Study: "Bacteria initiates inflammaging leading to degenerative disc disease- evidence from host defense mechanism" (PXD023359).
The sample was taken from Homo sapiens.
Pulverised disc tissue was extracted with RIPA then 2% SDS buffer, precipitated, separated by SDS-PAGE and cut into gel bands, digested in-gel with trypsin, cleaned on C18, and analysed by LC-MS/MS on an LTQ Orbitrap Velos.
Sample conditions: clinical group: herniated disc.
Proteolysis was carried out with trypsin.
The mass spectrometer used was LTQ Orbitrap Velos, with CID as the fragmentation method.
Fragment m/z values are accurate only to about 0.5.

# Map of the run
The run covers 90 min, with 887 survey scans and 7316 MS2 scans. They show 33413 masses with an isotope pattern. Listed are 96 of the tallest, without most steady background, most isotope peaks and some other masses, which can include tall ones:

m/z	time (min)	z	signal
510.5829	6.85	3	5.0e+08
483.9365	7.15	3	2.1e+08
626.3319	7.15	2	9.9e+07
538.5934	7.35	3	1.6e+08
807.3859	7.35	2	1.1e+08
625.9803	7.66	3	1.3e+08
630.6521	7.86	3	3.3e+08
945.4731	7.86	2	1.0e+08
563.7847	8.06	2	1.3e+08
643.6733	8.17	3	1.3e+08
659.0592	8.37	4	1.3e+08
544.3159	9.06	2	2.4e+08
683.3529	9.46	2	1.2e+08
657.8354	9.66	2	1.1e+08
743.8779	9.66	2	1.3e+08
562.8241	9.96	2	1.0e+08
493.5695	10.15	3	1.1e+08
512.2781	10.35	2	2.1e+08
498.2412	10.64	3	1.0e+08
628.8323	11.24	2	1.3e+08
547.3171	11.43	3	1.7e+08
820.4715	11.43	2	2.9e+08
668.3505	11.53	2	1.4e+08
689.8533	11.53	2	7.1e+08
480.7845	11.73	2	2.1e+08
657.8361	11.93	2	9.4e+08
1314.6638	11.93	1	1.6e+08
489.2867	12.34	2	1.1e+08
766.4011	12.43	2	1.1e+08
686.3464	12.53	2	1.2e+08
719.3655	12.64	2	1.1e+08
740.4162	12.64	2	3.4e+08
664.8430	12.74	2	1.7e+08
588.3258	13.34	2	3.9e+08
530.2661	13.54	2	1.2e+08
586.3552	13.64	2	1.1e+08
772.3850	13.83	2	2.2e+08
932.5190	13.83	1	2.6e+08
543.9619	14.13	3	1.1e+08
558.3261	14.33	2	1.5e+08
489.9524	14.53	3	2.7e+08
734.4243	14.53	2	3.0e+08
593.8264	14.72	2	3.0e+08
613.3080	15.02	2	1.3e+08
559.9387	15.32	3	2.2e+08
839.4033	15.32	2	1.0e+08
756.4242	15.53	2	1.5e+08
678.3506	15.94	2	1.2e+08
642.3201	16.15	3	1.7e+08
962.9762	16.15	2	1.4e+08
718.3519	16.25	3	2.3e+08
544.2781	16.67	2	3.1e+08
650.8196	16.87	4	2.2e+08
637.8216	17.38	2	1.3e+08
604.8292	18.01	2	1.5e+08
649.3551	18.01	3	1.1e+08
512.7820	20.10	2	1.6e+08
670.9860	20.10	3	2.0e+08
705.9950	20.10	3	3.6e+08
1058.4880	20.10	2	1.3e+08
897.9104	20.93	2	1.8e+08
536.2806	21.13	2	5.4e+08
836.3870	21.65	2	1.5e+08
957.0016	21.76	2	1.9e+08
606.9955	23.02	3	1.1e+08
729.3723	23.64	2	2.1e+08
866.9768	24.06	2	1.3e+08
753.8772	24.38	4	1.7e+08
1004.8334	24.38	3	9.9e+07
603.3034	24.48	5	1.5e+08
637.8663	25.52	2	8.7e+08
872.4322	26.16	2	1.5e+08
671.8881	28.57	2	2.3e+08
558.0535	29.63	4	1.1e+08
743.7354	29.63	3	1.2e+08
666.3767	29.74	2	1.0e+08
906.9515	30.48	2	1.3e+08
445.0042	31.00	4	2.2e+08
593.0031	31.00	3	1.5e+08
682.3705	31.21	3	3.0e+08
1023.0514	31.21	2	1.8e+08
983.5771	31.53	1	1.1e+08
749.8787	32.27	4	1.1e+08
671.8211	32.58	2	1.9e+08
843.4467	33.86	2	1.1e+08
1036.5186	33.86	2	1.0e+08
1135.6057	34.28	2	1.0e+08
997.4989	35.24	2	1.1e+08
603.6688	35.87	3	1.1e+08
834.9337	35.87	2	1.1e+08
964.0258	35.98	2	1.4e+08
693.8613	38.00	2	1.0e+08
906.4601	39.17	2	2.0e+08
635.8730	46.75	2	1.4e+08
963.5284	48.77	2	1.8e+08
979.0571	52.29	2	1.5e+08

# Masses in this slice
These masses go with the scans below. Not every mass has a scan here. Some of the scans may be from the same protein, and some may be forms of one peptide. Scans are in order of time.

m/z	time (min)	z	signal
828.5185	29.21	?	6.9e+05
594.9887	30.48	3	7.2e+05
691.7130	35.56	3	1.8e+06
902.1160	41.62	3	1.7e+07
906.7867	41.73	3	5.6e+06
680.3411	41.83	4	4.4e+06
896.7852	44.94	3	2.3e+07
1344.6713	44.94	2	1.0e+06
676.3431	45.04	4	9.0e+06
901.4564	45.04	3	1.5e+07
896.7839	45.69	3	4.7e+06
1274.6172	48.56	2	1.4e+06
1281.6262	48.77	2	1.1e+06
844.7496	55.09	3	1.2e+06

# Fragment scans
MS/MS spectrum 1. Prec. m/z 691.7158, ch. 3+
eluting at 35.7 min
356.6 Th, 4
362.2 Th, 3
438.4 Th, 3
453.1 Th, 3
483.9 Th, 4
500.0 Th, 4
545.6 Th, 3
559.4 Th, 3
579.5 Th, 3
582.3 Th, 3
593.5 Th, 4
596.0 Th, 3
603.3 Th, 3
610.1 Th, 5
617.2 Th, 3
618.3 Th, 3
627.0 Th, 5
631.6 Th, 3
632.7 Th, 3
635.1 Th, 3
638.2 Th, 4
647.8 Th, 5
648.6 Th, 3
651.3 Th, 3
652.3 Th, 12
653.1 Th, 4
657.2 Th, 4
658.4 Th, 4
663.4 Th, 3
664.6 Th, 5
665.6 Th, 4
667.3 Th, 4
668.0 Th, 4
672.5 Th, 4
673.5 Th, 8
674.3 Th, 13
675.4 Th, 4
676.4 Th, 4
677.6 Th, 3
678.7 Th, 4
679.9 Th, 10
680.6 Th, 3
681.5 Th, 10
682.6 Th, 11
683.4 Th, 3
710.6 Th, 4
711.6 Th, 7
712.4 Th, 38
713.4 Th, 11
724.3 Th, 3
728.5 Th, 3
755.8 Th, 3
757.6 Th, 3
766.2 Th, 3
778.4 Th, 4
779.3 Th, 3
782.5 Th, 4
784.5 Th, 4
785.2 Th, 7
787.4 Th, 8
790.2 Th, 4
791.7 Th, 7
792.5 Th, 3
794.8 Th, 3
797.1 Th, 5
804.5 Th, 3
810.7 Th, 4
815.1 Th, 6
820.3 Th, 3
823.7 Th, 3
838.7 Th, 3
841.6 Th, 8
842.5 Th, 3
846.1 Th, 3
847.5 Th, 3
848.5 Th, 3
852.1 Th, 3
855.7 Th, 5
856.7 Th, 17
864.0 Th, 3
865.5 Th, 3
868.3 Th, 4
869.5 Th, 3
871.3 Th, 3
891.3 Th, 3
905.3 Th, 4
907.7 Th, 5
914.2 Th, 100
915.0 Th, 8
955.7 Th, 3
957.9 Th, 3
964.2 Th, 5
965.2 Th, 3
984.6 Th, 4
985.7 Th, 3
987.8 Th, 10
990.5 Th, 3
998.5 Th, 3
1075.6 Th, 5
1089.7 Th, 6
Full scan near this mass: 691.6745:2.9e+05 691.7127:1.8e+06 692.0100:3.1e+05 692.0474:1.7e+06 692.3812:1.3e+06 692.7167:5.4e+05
Putative peptide: VFDE[+14.0157]FKPLVE[+14.0157]EPQNLIK (prob. 0.50); or VFDE[+14.0157]FKPLVEE[+14.0157]PQNLIK (prob. 0.30); or something unlisted (prob. 0.20)
These differ only in where the modification sits.
Peak assignments, taking the likeliest candidate:
| m/z | ion |
|---|---|
| 712.4 | y6 |
| 841.6 | y7 |
| 984.6 | y8 |
| 856.7 | y14²⁺ |
| 914.2 | y15²⁺ |
| 987.8 | y16²⁺ |
| 362.2 | b3 |
| 652.3 | b5 |
| 990.5 | b8 |
| 1089.7 | b9 |
| 681.5 | b11²⁺ |
| 713.4 | y6 M+1 |
| 842.5 | y7 M+1 |
| 985.7 | y8 M+1 |

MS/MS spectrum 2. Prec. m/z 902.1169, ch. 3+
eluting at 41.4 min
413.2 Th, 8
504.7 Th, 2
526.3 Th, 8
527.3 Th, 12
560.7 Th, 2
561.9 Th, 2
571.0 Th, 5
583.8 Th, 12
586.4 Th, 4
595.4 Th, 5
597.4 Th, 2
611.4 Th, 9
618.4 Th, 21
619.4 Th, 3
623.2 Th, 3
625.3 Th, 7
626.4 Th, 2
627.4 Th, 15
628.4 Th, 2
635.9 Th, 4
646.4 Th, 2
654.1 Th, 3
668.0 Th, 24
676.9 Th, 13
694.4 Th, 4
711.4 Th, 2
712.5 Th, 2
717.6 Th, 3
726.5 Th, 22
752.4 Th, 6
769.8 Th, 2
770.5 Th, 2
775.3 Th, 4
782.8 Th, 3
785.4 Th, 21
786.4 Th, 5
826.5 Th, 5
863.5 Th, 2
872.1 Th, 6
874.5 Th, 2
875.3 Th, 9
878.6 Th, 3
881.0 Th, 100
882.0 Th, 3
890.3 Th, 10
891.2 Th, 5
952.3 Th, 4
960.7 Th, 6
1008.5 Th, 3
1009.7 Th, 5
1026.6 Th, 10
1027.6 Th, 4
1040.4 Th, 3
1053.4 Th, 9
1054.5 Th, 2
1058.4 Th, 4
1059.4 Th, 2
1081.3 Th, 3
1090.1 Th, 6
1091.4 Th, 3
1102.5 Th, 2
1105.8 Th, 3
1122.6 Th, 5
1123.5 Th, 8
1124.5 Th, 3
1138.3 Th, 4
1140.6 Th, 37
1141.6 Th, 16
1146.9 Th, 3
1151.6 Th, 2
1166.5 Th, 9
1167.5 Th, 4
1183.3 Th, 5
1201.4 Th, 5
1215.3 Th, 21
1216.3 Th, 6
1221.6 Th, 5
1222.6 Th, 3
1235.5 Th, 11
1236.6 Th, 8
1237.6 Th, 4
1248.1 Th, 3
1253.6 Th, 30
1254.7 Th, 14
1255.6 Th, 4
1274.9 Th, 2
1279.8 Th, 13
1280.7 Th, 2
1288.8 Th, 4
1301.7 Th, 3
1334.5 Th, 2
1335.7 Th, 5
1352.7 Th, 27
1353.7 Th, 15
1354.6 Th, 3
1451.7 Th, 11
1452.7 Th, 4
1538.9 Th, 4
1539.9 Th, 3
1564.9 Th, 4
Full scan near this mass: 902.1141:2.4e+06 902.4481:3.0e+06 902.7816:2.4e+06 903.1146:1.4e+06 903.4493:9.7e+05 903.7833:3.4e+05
Putative peptide: RM[+15.9949]PC[+57.0215]AE[+14.0157]DYLSVVLNQLC[+57.0215]VLHEK (prob. 0.45); or R[+14.0157]M[+15.9949]PC[+57.0215]AEDYLSVVLNQLC[+57.0215]VLHEK (prob. 0.30); or something unlisted (prob. 0.25)
These differ only in where the modification sits.
Peak assignments, taking the likeliest candidate:
| m/z | ion |
|---|---|
| 413.2 | y3 |
| 526.3 | y4 |
| 625.3 | y5 |
| 785.4 | y6 |
| 1026.6 | y8 |
| 1140.6 | y9 |
| 1253.6 | y10 |
| 1538.9 | y13 |
| 826.5 | y14²⁺ |
| 775.3 | b6 |
| 890.3 | b7 |
| 1053.4 | b8 |
| 527.3 | b8²⁺ |
| 1166.5 | b9 |
| 583.8 | b9²⁺ |
| 1451.7 | b12 |
| 1564.9 | b13 |
| 1090.1 | b18²⁺ |
| 1215.3 | b20²⁺ |
| 1279.8 | b21²⁺ |
| 1008.5 | y8-H2O |
| 1123.5 | y9-NH3 |
| 1235.5 | b10-H2O |
| 618.4 | b10-H2O²⁺ or y10-H2O²⁺ |
| 627.4 | b10²⁺ or y10²⁺ |
| 668.0 | b11-H2O²⁺ or y11-H2O²⁺ |
| 676.9 | b11²⁺ or y11²⁺ |
| 726.5 | b12²⁺ or y12²⁺ |
| 1352.7 | y11 or b11 |
| 626.4 | y5 M+1 |
| 786.4 | y6 M+1 |
| 891.2 | b7 M+1 |
| 1027.6 | y8 M+1 |
| 1054.5 | b8 M+1 |
| 1124.5 | y9-NH3 M+1 |
| 1141.6 | y9 M+1 |
| 1167.5 | b9 M+1 |
| 1254.7 | y10 M+1 |
| 1452.7 | b12 M+1 |
| 1539.9 | y13 M+1 |

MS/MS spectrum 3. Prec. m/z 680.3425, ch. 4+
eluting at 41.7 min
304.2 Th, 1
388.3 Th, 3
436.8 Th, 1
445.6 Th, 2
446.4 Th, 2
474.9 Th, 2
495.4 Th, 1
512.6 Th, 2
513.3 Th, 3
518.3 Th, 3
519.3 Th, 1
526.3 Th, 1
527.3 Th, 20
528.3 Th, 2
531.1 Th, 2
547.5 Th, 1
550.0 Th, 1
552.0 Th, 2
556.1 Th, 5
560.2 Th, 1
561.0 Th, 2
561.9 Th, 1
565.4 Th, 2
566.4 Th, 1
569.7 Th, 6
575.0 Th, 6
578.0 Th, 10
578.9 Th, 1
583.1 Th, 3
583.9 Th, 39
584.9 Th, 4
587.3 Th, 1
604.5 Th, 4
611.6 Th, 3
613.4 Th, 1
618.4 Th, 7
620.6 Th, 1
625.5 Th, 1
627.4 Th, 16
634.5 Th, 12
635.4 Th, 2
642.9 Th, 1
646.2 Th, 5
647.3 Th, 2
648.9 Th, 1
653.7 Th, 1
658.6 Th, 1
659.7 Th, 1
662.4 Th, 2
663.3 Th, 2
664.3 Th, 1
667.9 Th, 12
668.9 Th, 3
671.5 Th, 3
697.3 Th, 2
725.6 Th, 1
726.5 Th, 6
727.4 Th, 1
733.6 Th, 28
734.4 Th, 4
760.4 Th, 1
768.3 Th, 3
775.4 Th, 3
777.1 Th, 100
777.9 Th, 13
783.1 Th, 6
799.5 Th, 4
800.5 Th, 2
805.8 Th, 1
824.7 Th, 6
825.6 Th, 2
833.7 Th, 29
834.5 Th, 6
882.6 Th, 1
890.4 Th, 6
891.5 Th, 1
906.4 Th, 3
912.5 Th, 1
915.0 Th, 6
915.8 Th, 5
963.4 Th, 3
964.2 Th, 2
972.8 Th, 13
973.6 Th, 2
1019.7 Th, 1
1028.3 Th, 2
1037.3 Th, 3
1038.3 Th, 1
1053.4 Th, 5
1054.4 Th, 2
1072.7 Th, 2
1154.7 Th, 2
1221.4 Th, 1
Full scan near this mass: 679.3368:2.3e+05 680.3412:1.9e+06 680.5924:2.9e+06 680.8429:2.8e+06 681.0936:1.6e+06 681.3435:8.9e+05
Putative peptide: R[+14.0157]M[+15.9949]PC[+57.0215]AEDYLSVVLNQLC[+57.0215]VLHE[+14.0157]K (prob. 0.50); or RM[+15.9949]PC[+57.0215]AE[+14.0157]DYLSVVLNQLC[+57.0215]VLHE[+14.0157]K (prob. 0.25); or something unlisted (prob. 0.25)
These differ only in where the modification sits.
Peak assignments, taking the likeliest candidate:
| m/z | ion |
|---|---|
| 799.5 | y6 |
| 578.0 | y9²⁺ |
| 634.5 | y10²⁺ |
| 733.6 | y12²⁺ |
| 777.1 | y13²⁺ |
| 833.7 | y14²⁺ |
| 915.0 | y15²⁺ |
| 972.8 | y16²⁺ |
| 1037.3 | y17²⁺ |
| 1072.7 | y18²⁺ |
| 646.2 | b5 |
| 775.4 | b6 |
| 388.3 | b6²⁺ |
| 890.4 | b7 |
| 1053.4 | b8 |
| 527.3 | b8²⁺ |
| 583.9 | b9²⁺ |
| 627.4 | b10²⁺ |
| 726.5 | b12²⁺ |
| 783.1 | b13²⁺ |
| 667.9 | b11-H2O²⁺ |
| 647.3 | b5 M+1 |
| 800.5 | y6 M+1 |
| 891.5 | b7 M+1 |
| 1054.4 | b8 M+1 |

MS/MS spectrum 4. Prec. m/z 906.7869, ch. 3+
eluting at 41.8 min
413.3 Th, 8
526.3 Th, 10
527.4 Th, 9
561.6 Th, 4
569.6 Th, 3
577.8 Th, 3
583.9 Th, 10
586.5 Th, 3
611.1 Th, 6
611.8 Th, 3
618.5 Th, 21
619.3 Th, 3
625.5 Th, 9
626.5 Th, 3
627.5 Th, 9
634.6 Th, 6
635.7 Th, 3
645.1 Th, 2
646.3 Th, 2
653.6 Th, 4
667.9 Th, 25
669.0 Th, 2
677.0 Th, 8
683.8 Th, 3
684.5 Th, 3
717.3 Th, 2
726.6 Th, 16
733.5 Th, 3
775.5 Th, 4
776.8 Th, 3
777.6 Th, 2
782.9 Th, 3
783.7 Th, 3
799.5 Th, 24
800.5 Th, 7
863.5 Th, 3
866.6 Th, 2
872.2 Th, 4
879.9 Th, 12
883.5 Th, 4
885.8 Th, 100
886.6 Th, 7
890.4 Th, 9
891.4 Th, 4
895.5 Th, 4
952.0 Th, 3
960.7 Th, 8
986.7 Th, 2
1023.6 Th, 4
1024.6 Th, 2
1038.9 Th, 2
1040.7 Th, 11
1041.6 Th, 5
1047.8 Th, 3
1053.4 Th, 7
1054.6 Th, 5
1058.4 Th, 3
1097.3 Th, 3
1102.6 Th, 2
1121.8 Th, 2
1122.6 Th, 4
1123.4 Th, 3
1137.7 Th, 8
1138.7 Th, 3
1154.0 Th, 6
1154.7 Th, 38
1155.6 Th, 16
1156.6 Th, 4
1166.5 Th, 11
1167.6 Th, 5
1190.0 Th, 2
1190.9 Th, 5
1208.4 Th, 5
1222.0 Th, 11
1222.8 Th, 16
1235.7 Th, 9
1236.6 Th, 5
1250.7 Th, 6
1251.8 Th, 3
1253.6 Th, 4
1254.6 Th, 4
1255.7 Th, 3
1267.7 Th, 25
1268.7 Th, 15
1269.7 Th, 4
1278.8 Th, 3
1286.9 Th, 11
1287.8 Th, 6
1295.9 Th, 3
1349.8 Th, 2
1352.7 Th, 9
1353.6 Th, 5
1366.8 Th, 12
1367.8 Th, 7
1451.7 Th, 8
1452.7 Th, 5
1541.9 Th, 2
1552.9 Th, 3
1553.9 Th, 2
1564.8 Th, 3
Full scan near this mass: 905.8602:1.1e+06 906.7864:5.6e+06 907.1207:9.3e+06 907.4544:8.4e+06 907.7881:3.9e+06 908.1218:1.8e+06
Putative peptide: no reliable match

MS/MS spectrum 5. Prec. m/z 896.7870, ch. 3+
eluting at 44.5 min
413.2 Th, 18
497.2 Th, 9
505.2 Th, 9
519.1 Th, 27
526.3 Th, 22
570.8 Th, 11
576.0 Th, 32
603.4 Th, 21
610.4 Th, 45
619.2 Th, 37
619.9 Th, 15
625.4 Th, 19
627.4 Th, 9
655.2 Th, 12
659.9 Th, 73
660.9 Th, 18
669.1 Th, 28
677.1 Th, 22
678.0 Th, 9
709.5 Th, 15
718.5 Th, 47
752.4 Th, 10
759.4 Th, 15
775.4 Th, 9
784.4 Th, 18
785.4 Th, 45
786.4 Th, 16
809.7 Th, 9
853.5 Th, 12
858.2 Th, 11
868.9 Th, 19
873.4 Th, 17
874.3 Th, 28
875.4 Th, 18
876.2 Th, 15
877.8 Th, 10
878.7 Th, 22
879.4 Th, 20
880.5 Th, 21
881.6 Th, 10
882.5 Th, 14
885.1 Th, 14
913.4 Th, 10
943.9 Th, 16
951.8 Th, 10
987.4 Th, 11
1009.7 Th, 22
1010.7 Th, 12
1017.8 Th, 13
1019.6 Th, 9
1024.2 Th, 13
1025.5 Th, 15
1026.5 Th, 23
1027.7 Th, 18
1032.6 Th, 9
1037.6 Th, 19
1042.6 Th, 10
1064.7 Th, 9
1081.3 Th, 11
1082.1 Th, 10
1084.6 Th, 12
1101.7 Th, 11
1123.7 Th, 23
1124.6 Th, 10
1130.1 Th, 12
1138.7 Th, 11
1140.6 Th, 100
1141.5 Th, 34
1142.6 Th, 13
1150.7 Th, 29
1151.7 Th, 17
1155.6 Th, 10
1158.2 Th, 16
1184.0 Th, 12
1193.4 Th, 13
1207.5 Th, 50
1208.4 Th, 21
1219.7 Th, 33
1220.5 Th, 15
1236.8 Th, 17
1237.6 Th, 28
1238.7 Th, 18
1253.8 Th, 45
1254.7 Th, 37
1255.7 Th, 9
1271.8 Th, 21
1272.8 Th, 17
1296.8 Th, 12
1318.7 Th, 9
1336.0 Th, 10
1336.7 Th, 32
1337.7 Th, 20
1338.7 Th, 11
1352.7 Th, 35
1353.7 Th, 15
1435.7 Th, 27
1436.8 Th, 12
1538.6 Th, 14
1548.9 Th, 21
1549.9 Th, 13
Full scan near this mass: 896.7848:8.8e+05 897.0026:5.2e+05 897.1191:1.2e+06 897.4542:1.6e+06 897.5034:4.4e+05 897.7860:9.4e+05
Putative peptide: RMPC[+57.0215]AE[+14.0157]DYLSVVLNQLC[+57.0215]VLHEK (prob. 0.60); or R[+14.0157]MPC[+57.0215]AEDYLSVVLNQLC[+57.0215]VLHEK (prob. 0.25); or something unlisted (prob. 0.15)
These differ only in where the modification sits.
Peak assignments, taking the likeliest candidate:
| m/z | ion |
|---|---|
| 413.2 | y3 |
| 526.3 | y4 |
| 625.4 | y5 |
| 785.4 | y6 |
| 1026.5 | y8 |
| 1140.6 | y9 |
| 570.8 | y9²⁺ |
| 1253.8 | y10 |
| 1352.7 | y11 |
| 677.1 | y11²⁺ |
| 759.4 | b6 |
| 874.3 | b7 |
| 576.0 | b9²⁺ |
| 1237.6 | b10 |
| 619.2 | b10²⁺ |
| 1336.7 | b11 |
| 669.1 | b11²⁺ |
| 1435.7 | b12 |
| 718.5 | b12²⁺ |
| 1032.6 | b17²⁺ |
| 1138.7 | b19²⁺ |
| 1207.5 | b20²⁺ |
| 1271.8 | b21²⁺ |
| 659.9 | b11-H2O²⁺ |
| 786.4 | y6 M+1 |
| 875.4 | b7 M+1 |
| 1027.7 | y8 M+1 |
| 1141.5 | y9 M+1 |
| 1238.7 | b10 M+1 |
| 1254.7 | y10 M+1 |
| 1337.7 | b11 M+1 |
| 1353.7 | y11 M+1 |
| 1436.8 | b12 M+1 |

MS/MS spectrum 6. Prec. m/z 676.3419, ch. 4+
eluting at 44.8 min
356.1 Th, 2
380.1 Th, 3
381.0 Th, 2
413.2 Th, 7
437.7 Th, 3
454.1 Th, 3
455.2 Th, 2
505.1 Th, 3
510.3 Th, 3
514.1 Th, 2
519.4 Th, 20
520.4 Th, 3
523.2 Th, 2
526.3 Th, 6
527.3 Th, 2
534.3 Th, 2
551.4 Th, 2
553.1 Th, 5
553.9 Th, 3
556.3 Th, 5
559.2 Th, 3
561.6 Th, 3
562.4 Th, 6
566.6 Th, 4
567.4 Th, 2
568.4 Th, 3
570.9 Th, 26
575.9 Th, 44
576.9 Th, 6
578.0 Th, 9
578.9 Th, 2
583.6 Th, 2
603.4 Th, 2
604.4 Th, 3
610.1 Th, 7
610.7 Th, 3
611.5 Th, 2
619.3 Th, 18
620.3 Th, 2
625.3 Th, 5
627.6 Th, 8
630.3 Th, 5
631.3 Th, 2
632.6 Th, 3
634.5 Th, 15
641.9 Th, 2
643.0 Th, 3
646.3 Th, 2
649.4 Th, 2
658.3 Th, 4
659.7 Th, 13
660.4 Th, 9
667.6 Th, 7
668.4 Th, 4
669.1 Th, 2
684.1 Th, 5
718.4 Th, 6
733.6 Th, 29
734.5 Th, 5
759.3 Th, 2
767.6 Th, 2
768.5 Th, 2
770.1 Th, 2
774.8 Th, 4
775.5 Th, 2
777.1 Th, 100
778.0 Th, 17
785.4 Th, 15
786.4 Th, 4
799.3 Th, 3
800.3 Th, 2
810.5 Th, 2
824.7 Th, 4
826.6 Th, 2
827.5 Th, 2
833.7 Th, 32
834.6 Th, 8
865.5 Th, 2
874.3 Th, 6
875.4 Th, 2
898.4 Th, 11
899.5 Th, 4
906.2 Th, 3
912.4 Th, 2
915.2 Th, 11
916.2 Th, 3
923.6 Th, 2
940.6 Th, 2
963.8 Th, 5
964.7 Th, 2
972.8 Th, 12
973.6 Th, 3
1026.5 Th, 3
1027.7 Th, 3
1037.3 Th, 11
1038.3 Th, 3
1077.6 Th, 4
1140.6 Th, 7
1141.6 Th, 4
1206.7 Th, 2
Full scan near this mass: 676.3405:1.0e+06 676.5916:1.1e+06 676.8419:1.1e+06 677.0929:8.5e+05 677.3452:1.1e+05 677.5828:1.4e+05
Putative peptide: not identified

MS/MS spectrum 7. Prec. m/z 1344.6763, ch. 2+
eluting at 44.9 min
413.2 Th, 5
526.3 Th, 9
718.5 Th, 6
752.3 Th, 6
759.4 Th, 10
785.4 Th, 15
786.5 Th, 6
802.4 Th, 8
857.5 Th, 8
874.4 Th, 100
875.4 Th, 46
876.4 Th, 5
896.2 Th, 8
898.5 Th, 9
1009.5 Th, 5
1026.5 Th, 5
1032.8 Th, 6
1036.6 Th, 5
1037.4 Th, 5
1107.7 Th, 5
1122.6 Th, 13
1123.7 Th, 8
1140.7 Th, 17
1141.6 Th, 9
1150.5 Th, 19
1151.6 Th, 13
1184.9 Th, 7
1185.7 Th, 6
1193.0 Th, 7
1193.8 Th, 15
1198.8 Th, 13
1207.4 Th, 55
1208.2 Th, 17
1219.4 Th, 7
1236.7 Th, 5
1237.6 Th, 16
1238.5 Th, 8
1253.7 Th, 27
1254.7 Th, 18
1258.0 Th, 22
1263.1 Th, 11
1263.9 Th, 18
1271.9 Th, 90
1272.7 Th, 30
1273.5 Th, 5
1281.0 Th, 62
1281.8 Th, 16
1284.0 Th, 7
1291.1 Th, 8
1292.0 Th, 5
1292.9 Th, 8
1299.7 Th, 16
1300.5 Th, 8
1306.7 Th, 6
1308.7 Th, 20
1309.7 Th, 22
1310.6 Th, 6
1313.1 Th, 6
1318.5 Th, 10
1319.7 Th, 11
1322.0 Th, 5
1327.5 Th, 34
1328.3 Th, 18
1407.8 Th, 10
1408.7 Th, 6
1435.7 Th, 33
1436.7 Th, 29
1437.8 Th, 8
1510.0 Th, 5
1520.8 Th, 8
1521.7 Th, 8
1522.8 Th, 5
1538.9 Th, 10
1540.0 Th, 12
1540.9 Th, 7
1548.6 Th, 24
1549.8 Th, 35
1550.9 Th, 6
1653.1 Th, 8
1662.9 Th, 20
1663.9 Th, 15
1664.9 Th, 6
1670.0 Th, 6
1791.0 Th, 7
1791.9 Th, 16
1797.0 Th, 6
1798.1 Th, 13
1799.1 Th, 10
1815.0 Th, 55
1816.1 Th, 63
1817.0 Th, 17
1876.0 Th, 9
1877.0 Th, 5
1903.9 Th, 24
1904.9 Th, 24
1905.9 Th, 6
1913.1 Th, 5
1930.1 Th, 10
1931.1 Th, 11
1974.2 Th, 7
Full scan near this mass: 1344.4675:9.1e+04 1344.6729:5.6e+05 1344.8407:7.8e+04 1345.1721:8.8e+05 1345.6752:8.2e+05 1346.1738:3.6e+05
Putative peptide: RMPC[+57.0215]AE[+14.0157]DYLSVVLNQLC[+57.0215]VLHEK (prob. 0.45); or R[+14.0157]MPC[+57.0215]AEDYLSVVLNQLC[+57.0215]VLHEK (prob. 0.40); or something unlisted (prob. 0.15)
These differ only in where the modification sits.
Peak assignments, taking the likeliest candidate:
| m/z | ion |
|---|---|
| 413.2 | y3 |
| 526.3 | y4 |
| 785.4 | y6 |
| 898.5 | y7 |
| 1026.5 | y8 |
| 1140.7 | y9 |
| 1253.7 | y10 |
| 1538.9 | y13 |
| 1815.0 | y15 |
| 1930.1 | y16 |
| 759.4 | b6 |
| 874.4 | b7 |
| 1037.4 | b8 |
| 1150.5 | b9 |
| 1237.6 | b10 |
| 1435.7 | b12 |
| 1548.6 | b13 |
| 1662.9 | b14 |
| 1791.0 | b15 |
| 1903.9 | b16 |
| 1207.4 | b20²⁺ |
| 1271.9 | b21²⁺ |
| 1236.7 | y10-NH3 |
| 1520.8 | y13-H2O |
| 1797.0 | y15-H2O |
| 1913.1 | y16-NH3 |
| 857.5 | b7-NH3 |
| 1219.4 | b10-H2O |
| 1318.5 | b11-H2O |
| 1876.0 | a16 |
| 1122.6 | y9-H2O or a9 |
| 786.5 | y6 M+1 |
| 875.4 | b7 M+1 |
| 1141.6 | y9 M+1 |
| 1151.6 | b9 M+1 |
| 1238.5 | b10 M+1 |
| 1254.7 | y10 M+1 |
| 1436.7 | b12 M+1 |
| 1521.7 | y13-H2O M+1 |
| 1540.0 | y13 M+1 |
| 1663.9 | b14 M+1 |
| 1816.1 | y15 M+1 |
| 1904.9 | b16 M+1 |
| 1931.1 | y16 M+1 |

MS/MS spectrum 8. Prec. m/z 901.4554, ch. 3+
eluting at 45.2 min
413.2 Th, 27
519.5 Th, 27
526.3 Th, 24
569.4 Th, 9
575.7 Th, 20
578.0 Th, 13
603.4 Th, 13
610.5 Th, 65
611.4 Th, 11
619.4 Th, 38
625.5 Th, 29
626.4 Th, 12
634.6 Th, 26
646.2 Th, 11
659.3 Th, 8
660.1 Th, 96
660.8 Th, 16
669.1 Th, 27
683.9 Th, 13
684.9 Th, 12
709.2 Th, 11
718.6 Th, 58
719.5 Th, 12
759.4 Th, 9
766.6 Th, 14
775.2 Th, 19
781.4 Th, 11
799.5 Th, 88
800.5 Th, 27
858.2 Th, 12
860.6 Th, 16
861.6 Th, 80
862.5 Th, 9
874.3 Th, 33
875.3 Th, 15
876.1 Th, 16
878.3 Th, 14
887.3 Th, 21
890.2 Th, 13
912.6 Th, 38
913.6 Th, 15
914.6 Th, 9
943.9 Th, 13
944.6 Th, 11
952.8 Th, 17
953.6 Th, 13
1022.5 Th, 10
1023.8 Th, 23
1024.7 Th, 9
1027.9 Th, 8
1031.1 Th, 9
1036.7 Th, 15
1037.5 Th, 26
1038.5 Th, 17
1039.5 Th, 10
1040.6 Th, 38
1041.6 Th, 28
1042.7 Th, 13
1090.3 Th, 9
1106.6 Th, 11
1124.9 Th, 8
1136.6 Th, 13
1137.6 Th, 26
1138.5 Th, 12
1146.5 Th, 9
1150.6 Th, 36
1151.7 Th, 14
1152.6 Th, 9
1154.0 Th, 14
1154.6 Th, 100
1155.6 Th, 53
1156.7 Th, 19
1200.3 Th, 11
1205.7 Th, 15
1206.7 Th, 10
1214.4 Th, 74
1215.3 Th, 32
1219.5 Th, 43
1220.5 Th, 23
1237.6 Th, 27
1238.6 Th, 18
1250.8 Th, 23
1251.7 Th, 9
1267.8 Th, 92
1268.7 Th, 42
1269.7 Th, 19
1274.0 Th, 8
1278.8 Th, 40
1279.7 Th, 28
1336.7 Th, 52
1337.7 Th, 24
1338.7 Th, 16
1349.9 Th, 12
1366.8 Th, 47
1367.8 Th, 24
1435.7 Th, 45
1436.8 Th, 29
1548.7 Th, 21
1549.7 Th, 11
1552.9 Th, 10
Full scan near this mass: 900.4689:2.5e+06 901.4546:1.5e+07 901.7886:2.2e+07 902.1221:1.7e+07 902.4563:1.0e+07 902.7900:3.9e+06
Putative peptide: R[+14.0157]MPC[+57.0215]AEDYLSVVLNQLC[+57.0215]VLHE[+14.0157]K (prob. 0.55); or RMPC[+57.0215]AE[+14.0157]DYLSVVLNQLC[+57.0215]VLHE[+14.0157]K (prob. 0.30); or something unlisted (prob. 0.15)
These differ only in where the modification sits.
Peak assignments, taking the likeliest candidate:
| m/z | ion |
|---|---|
| 799.5 | y6 |
| 912.6 | y7 |
| 1040.6 | y8 |
| 1154.6 | y9 |
| 578.0 | y9²⁺ |
| 1267.8 | y10 |
| 1366.8 | y11 |
| 683.9 | y11²⁺ |
| 1552.9 | y13 |
| 610.5 | y15³⁺ |
| 759.4 | b6 |
| 874.3 | b7 |
| 519.5 | b8²⁺ |
| 1150.6 | b9 |
| 1237.6 | b10 |
| 619.4 | b10²⁺ |
| 1336.7 | b11 |
| 669.1 | b11²⁺ |
| 1435.7 | b12 |
| 718.6 | b12²⁺ |
| 1548.7 | b13 |
| 775.2 | b13²⁺ |
| 952.8 | b16²⁺ |
| 1278.8 | b21²⁺ |
| 1136.6 | y9-H2O |
| 1250.8 | y10-NH3 |
| 660.1 | b11-H2O²⁺ |
| 1037.5 | b8 or y17²⁺ |
| 800.5 | y6 M+1 |
| 875.3 | b7 M+1 |
| 913.6 | y7 M+1 |
| 1041.6 | y8 M+1 |
| 1151.7 | b9 M+1 |
| 1155.6 | y9 M+1 |
| 1238.6 | b10 M+1 |
| 1251.7 | y10-NH3 M+1 |
| 1268.7 | y10 M+1 |
| 1337.7 | b11 M+1 |
| 1367.8 | y11 M+1 |
| 1436.8 | b12 M+1 |
| 1549.7 | b13 M+1 |

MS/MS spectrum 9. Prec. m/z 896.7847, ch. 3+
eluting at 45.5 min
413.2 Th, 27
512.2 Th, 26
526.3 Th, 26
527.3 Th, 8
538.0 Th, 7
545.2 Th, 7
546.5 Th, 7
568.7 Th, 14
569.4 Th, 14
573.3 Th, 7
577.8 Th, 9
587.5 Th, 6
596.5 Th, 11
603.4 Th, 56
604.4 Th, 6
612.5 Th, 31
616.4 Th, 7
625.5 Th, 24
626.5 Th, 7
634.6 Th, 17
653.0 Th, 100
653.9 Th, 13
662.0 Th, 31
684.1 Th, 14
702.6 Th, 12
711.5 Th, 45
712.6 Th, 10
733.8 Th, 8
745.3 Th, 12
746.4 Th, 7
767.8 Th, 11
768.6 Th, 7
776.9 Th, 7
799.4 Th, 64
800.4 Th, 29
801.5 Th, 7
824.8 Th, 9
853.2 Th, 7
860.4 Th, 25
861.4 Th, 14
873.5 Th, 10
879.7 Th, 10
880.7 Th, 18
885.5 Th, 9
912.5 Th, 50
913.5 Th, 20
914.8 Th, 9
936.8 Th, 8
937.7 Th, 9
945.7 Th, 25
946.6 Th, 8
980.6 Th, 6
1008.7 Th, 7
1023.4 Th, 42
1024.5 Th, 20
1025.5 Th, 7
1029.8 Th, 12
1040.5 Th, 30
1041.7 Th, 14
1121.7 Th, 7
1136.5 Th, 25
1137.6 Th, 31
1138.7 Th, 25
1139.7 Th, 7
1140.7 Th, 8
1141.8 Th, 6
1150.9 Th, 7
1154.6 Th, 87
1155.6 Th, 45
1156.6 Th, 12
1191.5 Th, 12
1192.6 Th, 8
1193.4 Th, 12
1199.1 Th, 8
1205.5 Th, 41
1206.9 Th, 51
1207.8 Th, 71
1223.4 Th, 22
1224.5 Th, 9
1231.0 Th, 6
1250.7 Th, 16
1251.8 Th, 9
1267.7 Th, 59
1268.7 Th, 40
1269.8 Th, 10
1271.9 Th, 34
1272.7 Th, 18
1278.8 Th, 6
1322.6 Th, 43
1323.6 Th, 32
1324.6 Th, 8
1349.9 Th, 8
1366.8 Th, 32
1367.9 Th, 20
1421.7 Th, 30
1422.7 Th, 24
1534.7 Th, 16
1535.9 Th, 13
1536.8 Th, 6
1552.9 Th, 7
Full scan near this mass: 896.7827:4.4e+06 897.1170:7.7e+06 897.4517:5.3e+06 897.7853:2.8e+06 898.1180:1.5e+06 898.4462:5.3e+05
Putative peptide: RMPC[+57.0215]AEDYLSVVLNQLC[+71.0371]VLHEK (prob. 0.75); or something unlisted (prob. 0.25)
Peak assignments:
| m/z | ion |
|---|---|
| 413.2 | y3 |
| 526.3 | y4 |
| 625.5 | y5 |
| 799.4 | y6 |
| 912.5 | y7 |
| 1040.5 | y8 |
| 1154.6 | y9 |
| 577.8 | y9²⁺ |
| 1267.7 | y10 |
| 634.6 | y10²⁺ |
| 1366.8 | y11 |
| 684.1 | y11²⁺ |
| 1552.9 | y13 |
| 776.9 | y13²⁺ |
| 545.2 | b4 |
| 616.4 | b5 |
| 745.3 | b6 |
| 860.4 | b7 |
| 1023.4 | b8 |
| 512.2 | b8²⁺ |
| 1136.5 | b9 |
| 1223.4 | b10 |
| 612.5 | b10²⁺ |
| 1322.6 | b11 |
| 662.0 | b11²⁺ |
| 1421.7 | b12 |
| 711.5 | b12²⁺ |
| 1534.7 | b13 |
| 945.7 | b16²⁺ |
| 1206.9 | b20²⁺ |
| 1271.9 | b21²⁺ |
| 1137.6 | y9-NH3 |
| 1250.7 | y10-NH3 |
| 1205.5 | b10-H2O |
| 653.0 | b11-H2O²⁺ |
| 824.8 | b14²⁺ or y14-H2O²⁺ |
| 527.3 | y4 M+1 |
| 626.5 | y5 M+1 |
| 746.4 | b6 M+1 |
| 800.4 | y6 M+1 |
| 861.4 | b7 M+1 |
| 913.5 | y7 M+1 |
| 1024.5 | b8 M+1 |
| 1041.7 | y8 M+1 |
| 1155.6 | y9 M+1 |
| 1224.5 | b10 M+1 |
| 1251.8 | y10-NH3 M+1 |
| 1268.7 | y10 M+1 |
| 1323.6 | b11 M+1 |
| 1367.9 | y11 M+1 |
| 1422.7 | b12 M+1 |
| 1535.9 | b13 M+1 |

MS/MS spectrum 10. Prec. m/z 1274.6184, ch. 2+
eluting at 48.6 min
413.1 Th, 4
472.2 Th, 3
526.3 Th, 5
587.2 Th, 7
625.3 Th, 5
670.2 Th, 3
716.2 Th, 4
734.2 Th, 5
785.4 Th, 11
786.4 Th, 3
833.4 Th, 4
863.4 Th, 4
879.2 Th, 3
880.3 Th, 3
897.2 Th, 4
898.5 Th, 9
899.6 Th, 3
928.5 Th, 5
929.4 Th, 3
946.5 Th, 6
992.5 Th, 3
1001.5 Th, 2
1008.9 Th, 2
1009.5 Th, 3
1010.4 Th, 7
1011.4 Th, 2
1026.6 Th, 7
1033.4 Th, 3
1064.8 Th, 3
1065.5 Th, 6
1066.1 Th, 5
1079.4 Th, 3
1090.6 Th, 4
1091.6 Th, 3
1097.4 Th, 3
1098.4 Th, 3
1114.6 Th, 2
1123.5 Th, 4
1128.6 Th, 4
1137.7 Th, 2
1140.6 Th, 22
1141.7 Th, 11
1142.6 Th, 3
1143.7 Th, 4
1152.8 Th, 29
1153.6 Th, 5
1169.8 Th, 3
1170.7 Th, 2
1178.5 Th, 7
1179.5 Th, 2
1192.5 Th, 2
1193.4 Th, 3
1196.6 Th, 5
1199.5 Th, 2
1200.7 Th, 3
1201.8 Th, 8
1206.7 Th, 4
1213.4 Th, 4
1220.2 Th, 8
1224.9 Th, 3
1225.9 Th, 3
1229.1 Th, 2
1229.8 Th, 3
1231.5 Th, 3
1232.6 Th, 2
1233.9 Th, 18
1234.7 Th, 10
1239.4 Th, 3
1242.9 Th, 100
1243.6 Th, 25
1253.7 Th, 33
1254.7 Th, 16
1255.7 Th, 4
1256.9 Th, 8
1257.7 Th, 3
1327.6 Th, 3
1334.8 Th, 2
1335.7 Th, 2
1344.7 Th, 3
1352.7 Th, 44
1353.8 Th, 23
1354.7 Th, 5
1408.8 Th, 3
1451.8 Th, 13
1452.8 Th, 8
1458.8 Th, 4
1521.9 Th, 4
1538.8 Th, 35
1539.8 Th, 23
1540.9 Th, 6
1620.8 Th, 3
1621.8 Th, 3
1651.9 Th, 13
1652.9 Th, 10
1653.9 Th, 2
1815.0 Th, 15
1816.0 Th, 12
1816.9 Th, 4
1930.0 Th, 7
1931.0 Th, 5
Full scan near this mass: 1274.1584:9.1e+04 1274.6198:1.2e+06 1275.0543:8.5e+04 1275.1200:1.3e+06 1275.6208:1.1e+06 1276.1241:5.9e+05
Putative peptide: M[+15.9949]PC[+71.0371]AEDYLSVVLNQLC[+57.0215]VLHEK (prob. 0.70); or something unlisted (prob. 0.30)
Peak assignments:
| m/z | ion |
|---|---|
| 413.1 | y3 |
| 526.3 | y4 |
| 625.3 | y5 |
| 785.4 | y6 |
| 898.5 | y7 |
| 1026.6 | y8 |
| 1140.6 | y9 |
| 1253.7 | y10 |
| 1352.7 | y11 |
| 1451.8 | y12 |
| 1538.8 | y13 |
| 1651.9 | y14 |
| 1815.0 | y15 |
| 1930.0 | y16 |
| 1152.8 | y19²⁺ |
| 734.2 | b6 |
| 897.2 | b7 |
| 1010.4 | b8 |
| 1097.4 | b9 |
| 1196.6 | b10 |
| 1408.8 | b12 |
| 1009.5 | y8-NH3 |
| 1123.5 | y9-NH3 |
| 1335.7 | y11-NH3 |
| 1521.9 | y13-NH3 |
| 472.2 | b4-H2O |
| 716.2 | b6-H2O |
| 879.2 | b7-H2O |
| 992.5 | b8-H2O |
| 1079.4 | b9-H2O |
| 1178.5 | b10-H2O |
| 786.4 | y6 M+1 |
| 899.6 | y7 M+1 |
| 1011.4 | b8 M+1 |
| 1141.7 | y9 M+1 |
| 1179.5 | b10-H2O M+1 |
| 1254.7 | y10 M+1 |
| 1353.8 | y11 M+1 |
| 1452.8 | y12 M+1 |
| 1539.8 | y13 M+1 |
| 1652.9 | y14 M+1 |
| 1816.0 | y15 M+1 |
| 1931.0 | y16 M+1 |

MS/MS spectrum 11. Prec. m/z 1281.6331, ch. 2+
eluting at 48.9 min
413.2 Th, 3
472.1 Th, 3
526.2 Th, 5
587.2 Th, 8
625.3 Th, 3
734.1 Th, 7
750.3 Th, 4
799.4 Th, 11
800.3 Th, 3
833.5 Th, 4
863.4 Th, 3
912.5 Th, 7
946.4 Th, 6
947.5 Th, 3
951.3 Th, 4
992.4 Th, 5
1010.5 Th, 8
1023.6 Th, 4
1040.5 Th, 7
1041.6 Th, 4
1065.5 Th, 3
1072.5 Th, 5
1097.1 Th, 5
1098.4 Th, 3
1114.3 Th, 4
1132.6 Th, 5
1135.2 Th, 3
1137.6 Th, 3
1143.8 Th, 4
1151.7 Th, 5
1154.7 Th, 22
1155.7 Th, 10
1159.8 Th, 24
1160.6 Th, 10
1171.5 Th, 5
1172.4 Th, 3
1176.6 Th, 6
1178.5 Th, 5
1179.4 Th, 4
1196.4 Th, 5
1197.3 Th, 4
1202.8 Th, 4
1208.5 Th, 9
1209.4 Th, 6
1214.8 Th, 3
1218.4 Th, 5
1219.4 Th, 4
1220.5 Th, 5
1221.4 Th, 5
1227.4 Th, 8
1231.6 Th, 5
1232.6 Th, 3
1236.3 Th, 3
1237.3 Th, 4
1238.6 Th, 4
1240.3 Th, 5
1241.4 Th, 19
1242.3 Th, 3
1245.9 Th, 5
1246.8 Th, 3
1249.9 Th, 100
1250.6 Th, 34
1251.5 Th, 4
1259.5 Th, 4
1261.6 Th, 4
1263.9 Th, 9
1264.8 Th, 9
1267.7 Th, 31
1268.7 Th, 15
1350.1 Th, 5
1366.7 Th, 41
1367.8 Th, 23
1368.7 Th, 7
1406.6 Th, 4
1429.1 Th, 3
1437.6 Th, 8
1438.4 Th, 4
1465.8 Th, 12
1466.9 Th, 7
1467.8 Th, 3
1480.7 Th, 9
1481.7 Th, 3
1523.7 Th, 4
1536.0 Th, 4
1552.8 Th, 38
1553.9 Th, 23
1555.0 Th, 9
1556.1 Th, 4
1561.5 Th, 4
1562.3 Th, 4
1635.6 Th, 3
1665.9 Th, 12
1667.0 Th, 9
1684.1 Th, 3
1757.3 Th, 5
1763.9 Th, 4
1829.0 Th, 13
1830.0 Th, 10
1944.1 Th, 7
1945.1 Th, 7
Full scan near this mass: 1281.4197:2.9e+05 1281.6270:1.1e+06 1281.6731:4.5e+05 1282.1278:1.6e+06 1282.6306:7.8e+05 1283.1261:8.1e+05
Putative peptide: none found

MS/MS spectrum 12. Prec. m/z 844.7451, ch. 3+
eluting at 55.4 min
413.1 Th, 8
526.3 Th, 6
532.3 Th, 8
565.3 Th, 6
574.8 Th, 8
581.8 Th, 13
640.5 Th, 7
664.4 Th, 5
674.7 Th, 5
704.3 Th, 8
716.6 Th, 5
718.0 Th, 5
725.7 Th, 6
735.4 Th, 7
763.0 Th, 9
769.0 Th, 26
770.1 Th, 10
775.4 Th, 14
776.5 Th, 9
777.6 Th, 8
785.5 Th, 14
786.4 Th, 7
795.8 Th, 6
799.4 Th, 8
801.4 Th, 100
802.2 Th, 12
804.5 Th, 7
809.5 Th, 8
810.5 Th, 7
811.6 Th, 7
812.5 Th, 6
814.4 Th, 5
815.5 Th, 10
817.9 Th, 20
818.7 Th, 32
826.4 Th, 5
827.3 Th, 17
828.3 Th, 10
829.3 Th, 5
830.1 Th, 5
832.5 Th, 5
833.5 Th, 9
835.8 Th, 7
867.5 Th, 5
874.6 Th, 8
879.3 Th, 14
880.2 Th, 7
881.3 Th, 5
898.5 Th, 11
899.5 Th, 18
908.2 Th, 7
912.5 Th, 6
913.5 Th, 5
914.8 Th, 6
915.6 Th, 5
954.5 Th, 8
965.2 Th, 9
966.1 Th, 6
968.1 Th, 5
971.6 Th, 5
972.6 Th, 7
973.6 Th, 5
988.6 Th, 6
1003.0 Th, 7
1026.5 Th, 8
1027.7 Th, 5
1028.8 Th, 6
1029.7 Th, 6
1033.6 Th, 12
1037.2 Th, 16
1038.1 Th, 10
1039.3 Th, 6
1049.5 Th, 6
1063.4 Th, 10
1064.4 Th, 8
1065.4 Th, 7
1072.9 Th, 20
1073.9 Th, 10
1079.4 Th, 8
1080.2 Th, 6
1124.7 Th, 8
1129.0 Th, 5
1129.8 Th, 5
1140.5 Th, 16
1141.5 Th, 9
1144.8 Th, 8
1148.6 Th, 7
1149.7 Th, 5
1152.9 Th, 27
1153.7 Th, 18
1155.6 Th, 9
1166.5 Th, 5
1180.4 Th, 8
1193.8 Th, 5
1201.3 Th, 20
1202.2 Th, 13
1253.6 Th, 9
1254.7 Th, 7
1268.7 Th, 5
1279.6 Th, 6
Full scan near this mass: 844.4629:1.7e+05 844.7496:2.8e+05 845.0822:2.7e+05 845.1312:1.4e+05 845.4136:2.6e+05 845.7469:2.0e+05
Putative peptide: unknown

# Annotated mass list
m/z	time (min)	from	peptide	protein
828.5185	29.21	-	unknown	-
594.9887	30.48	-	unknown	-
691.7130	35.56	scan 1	VFDE[+14.0157]FKPLVE[+14.0157]EPQNLIK (site uncertain)	ALB
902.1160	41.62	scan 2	RM[+15.9949]PC[+57.0215]AE[+14.0157]DYLSVVLNQLC[+57.0215]VLHEK (only a guess)	ALB, if the peptide is right
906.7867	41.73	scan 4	unknown	-
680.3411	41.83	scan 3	R[+14.0157]M[+15.9949]PC[+57.0215]AEDYLSVVLNQLC[+57.0215]VLHE[+14.0157]K (uncertain)	ALB, if the peptide is right
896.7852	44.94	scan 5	RMPC[+57.0215]AE[+14.0157]DYLSVVLNQLC[+57.0215]VLHEK (site uncertain)	ALB
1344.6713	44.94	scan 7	RMPC[+57.0215]AE[+14.0157]DYLSVVLNQLC[+57.0215]VLHEK (site uncertain)	ALB
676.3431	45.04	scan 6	unknown	-
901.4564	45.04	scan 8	R[+14.0157]MPC[+57.0215]AEDYLSVVLNQLC[+57.0215]VLHE[+14.0157]K (site uncertain)	ALB
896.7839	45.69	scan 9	RMPC[+57.0215]AEDYLSVVLNQLC[+71.0371]VLHEK (uncertain)	ALB, if the peptide is right
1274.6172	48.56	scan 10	M[+15.9949]PC[+71.0371]AEDYLSVVLNQLC[+57.0215]VLHEK (uncertain)	ALB, if the peptide is right
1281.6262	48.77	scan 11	unknown	-
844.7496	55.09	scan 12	unknown	-

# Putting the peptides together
- Scans 1, 5, 7 and 8: 2 peptides of Albumin (ALB, P02768). These scans cover residues 397-413 and 469-490 of its 609 residues. Scans 2, 3, 9 and 10 may belong here too.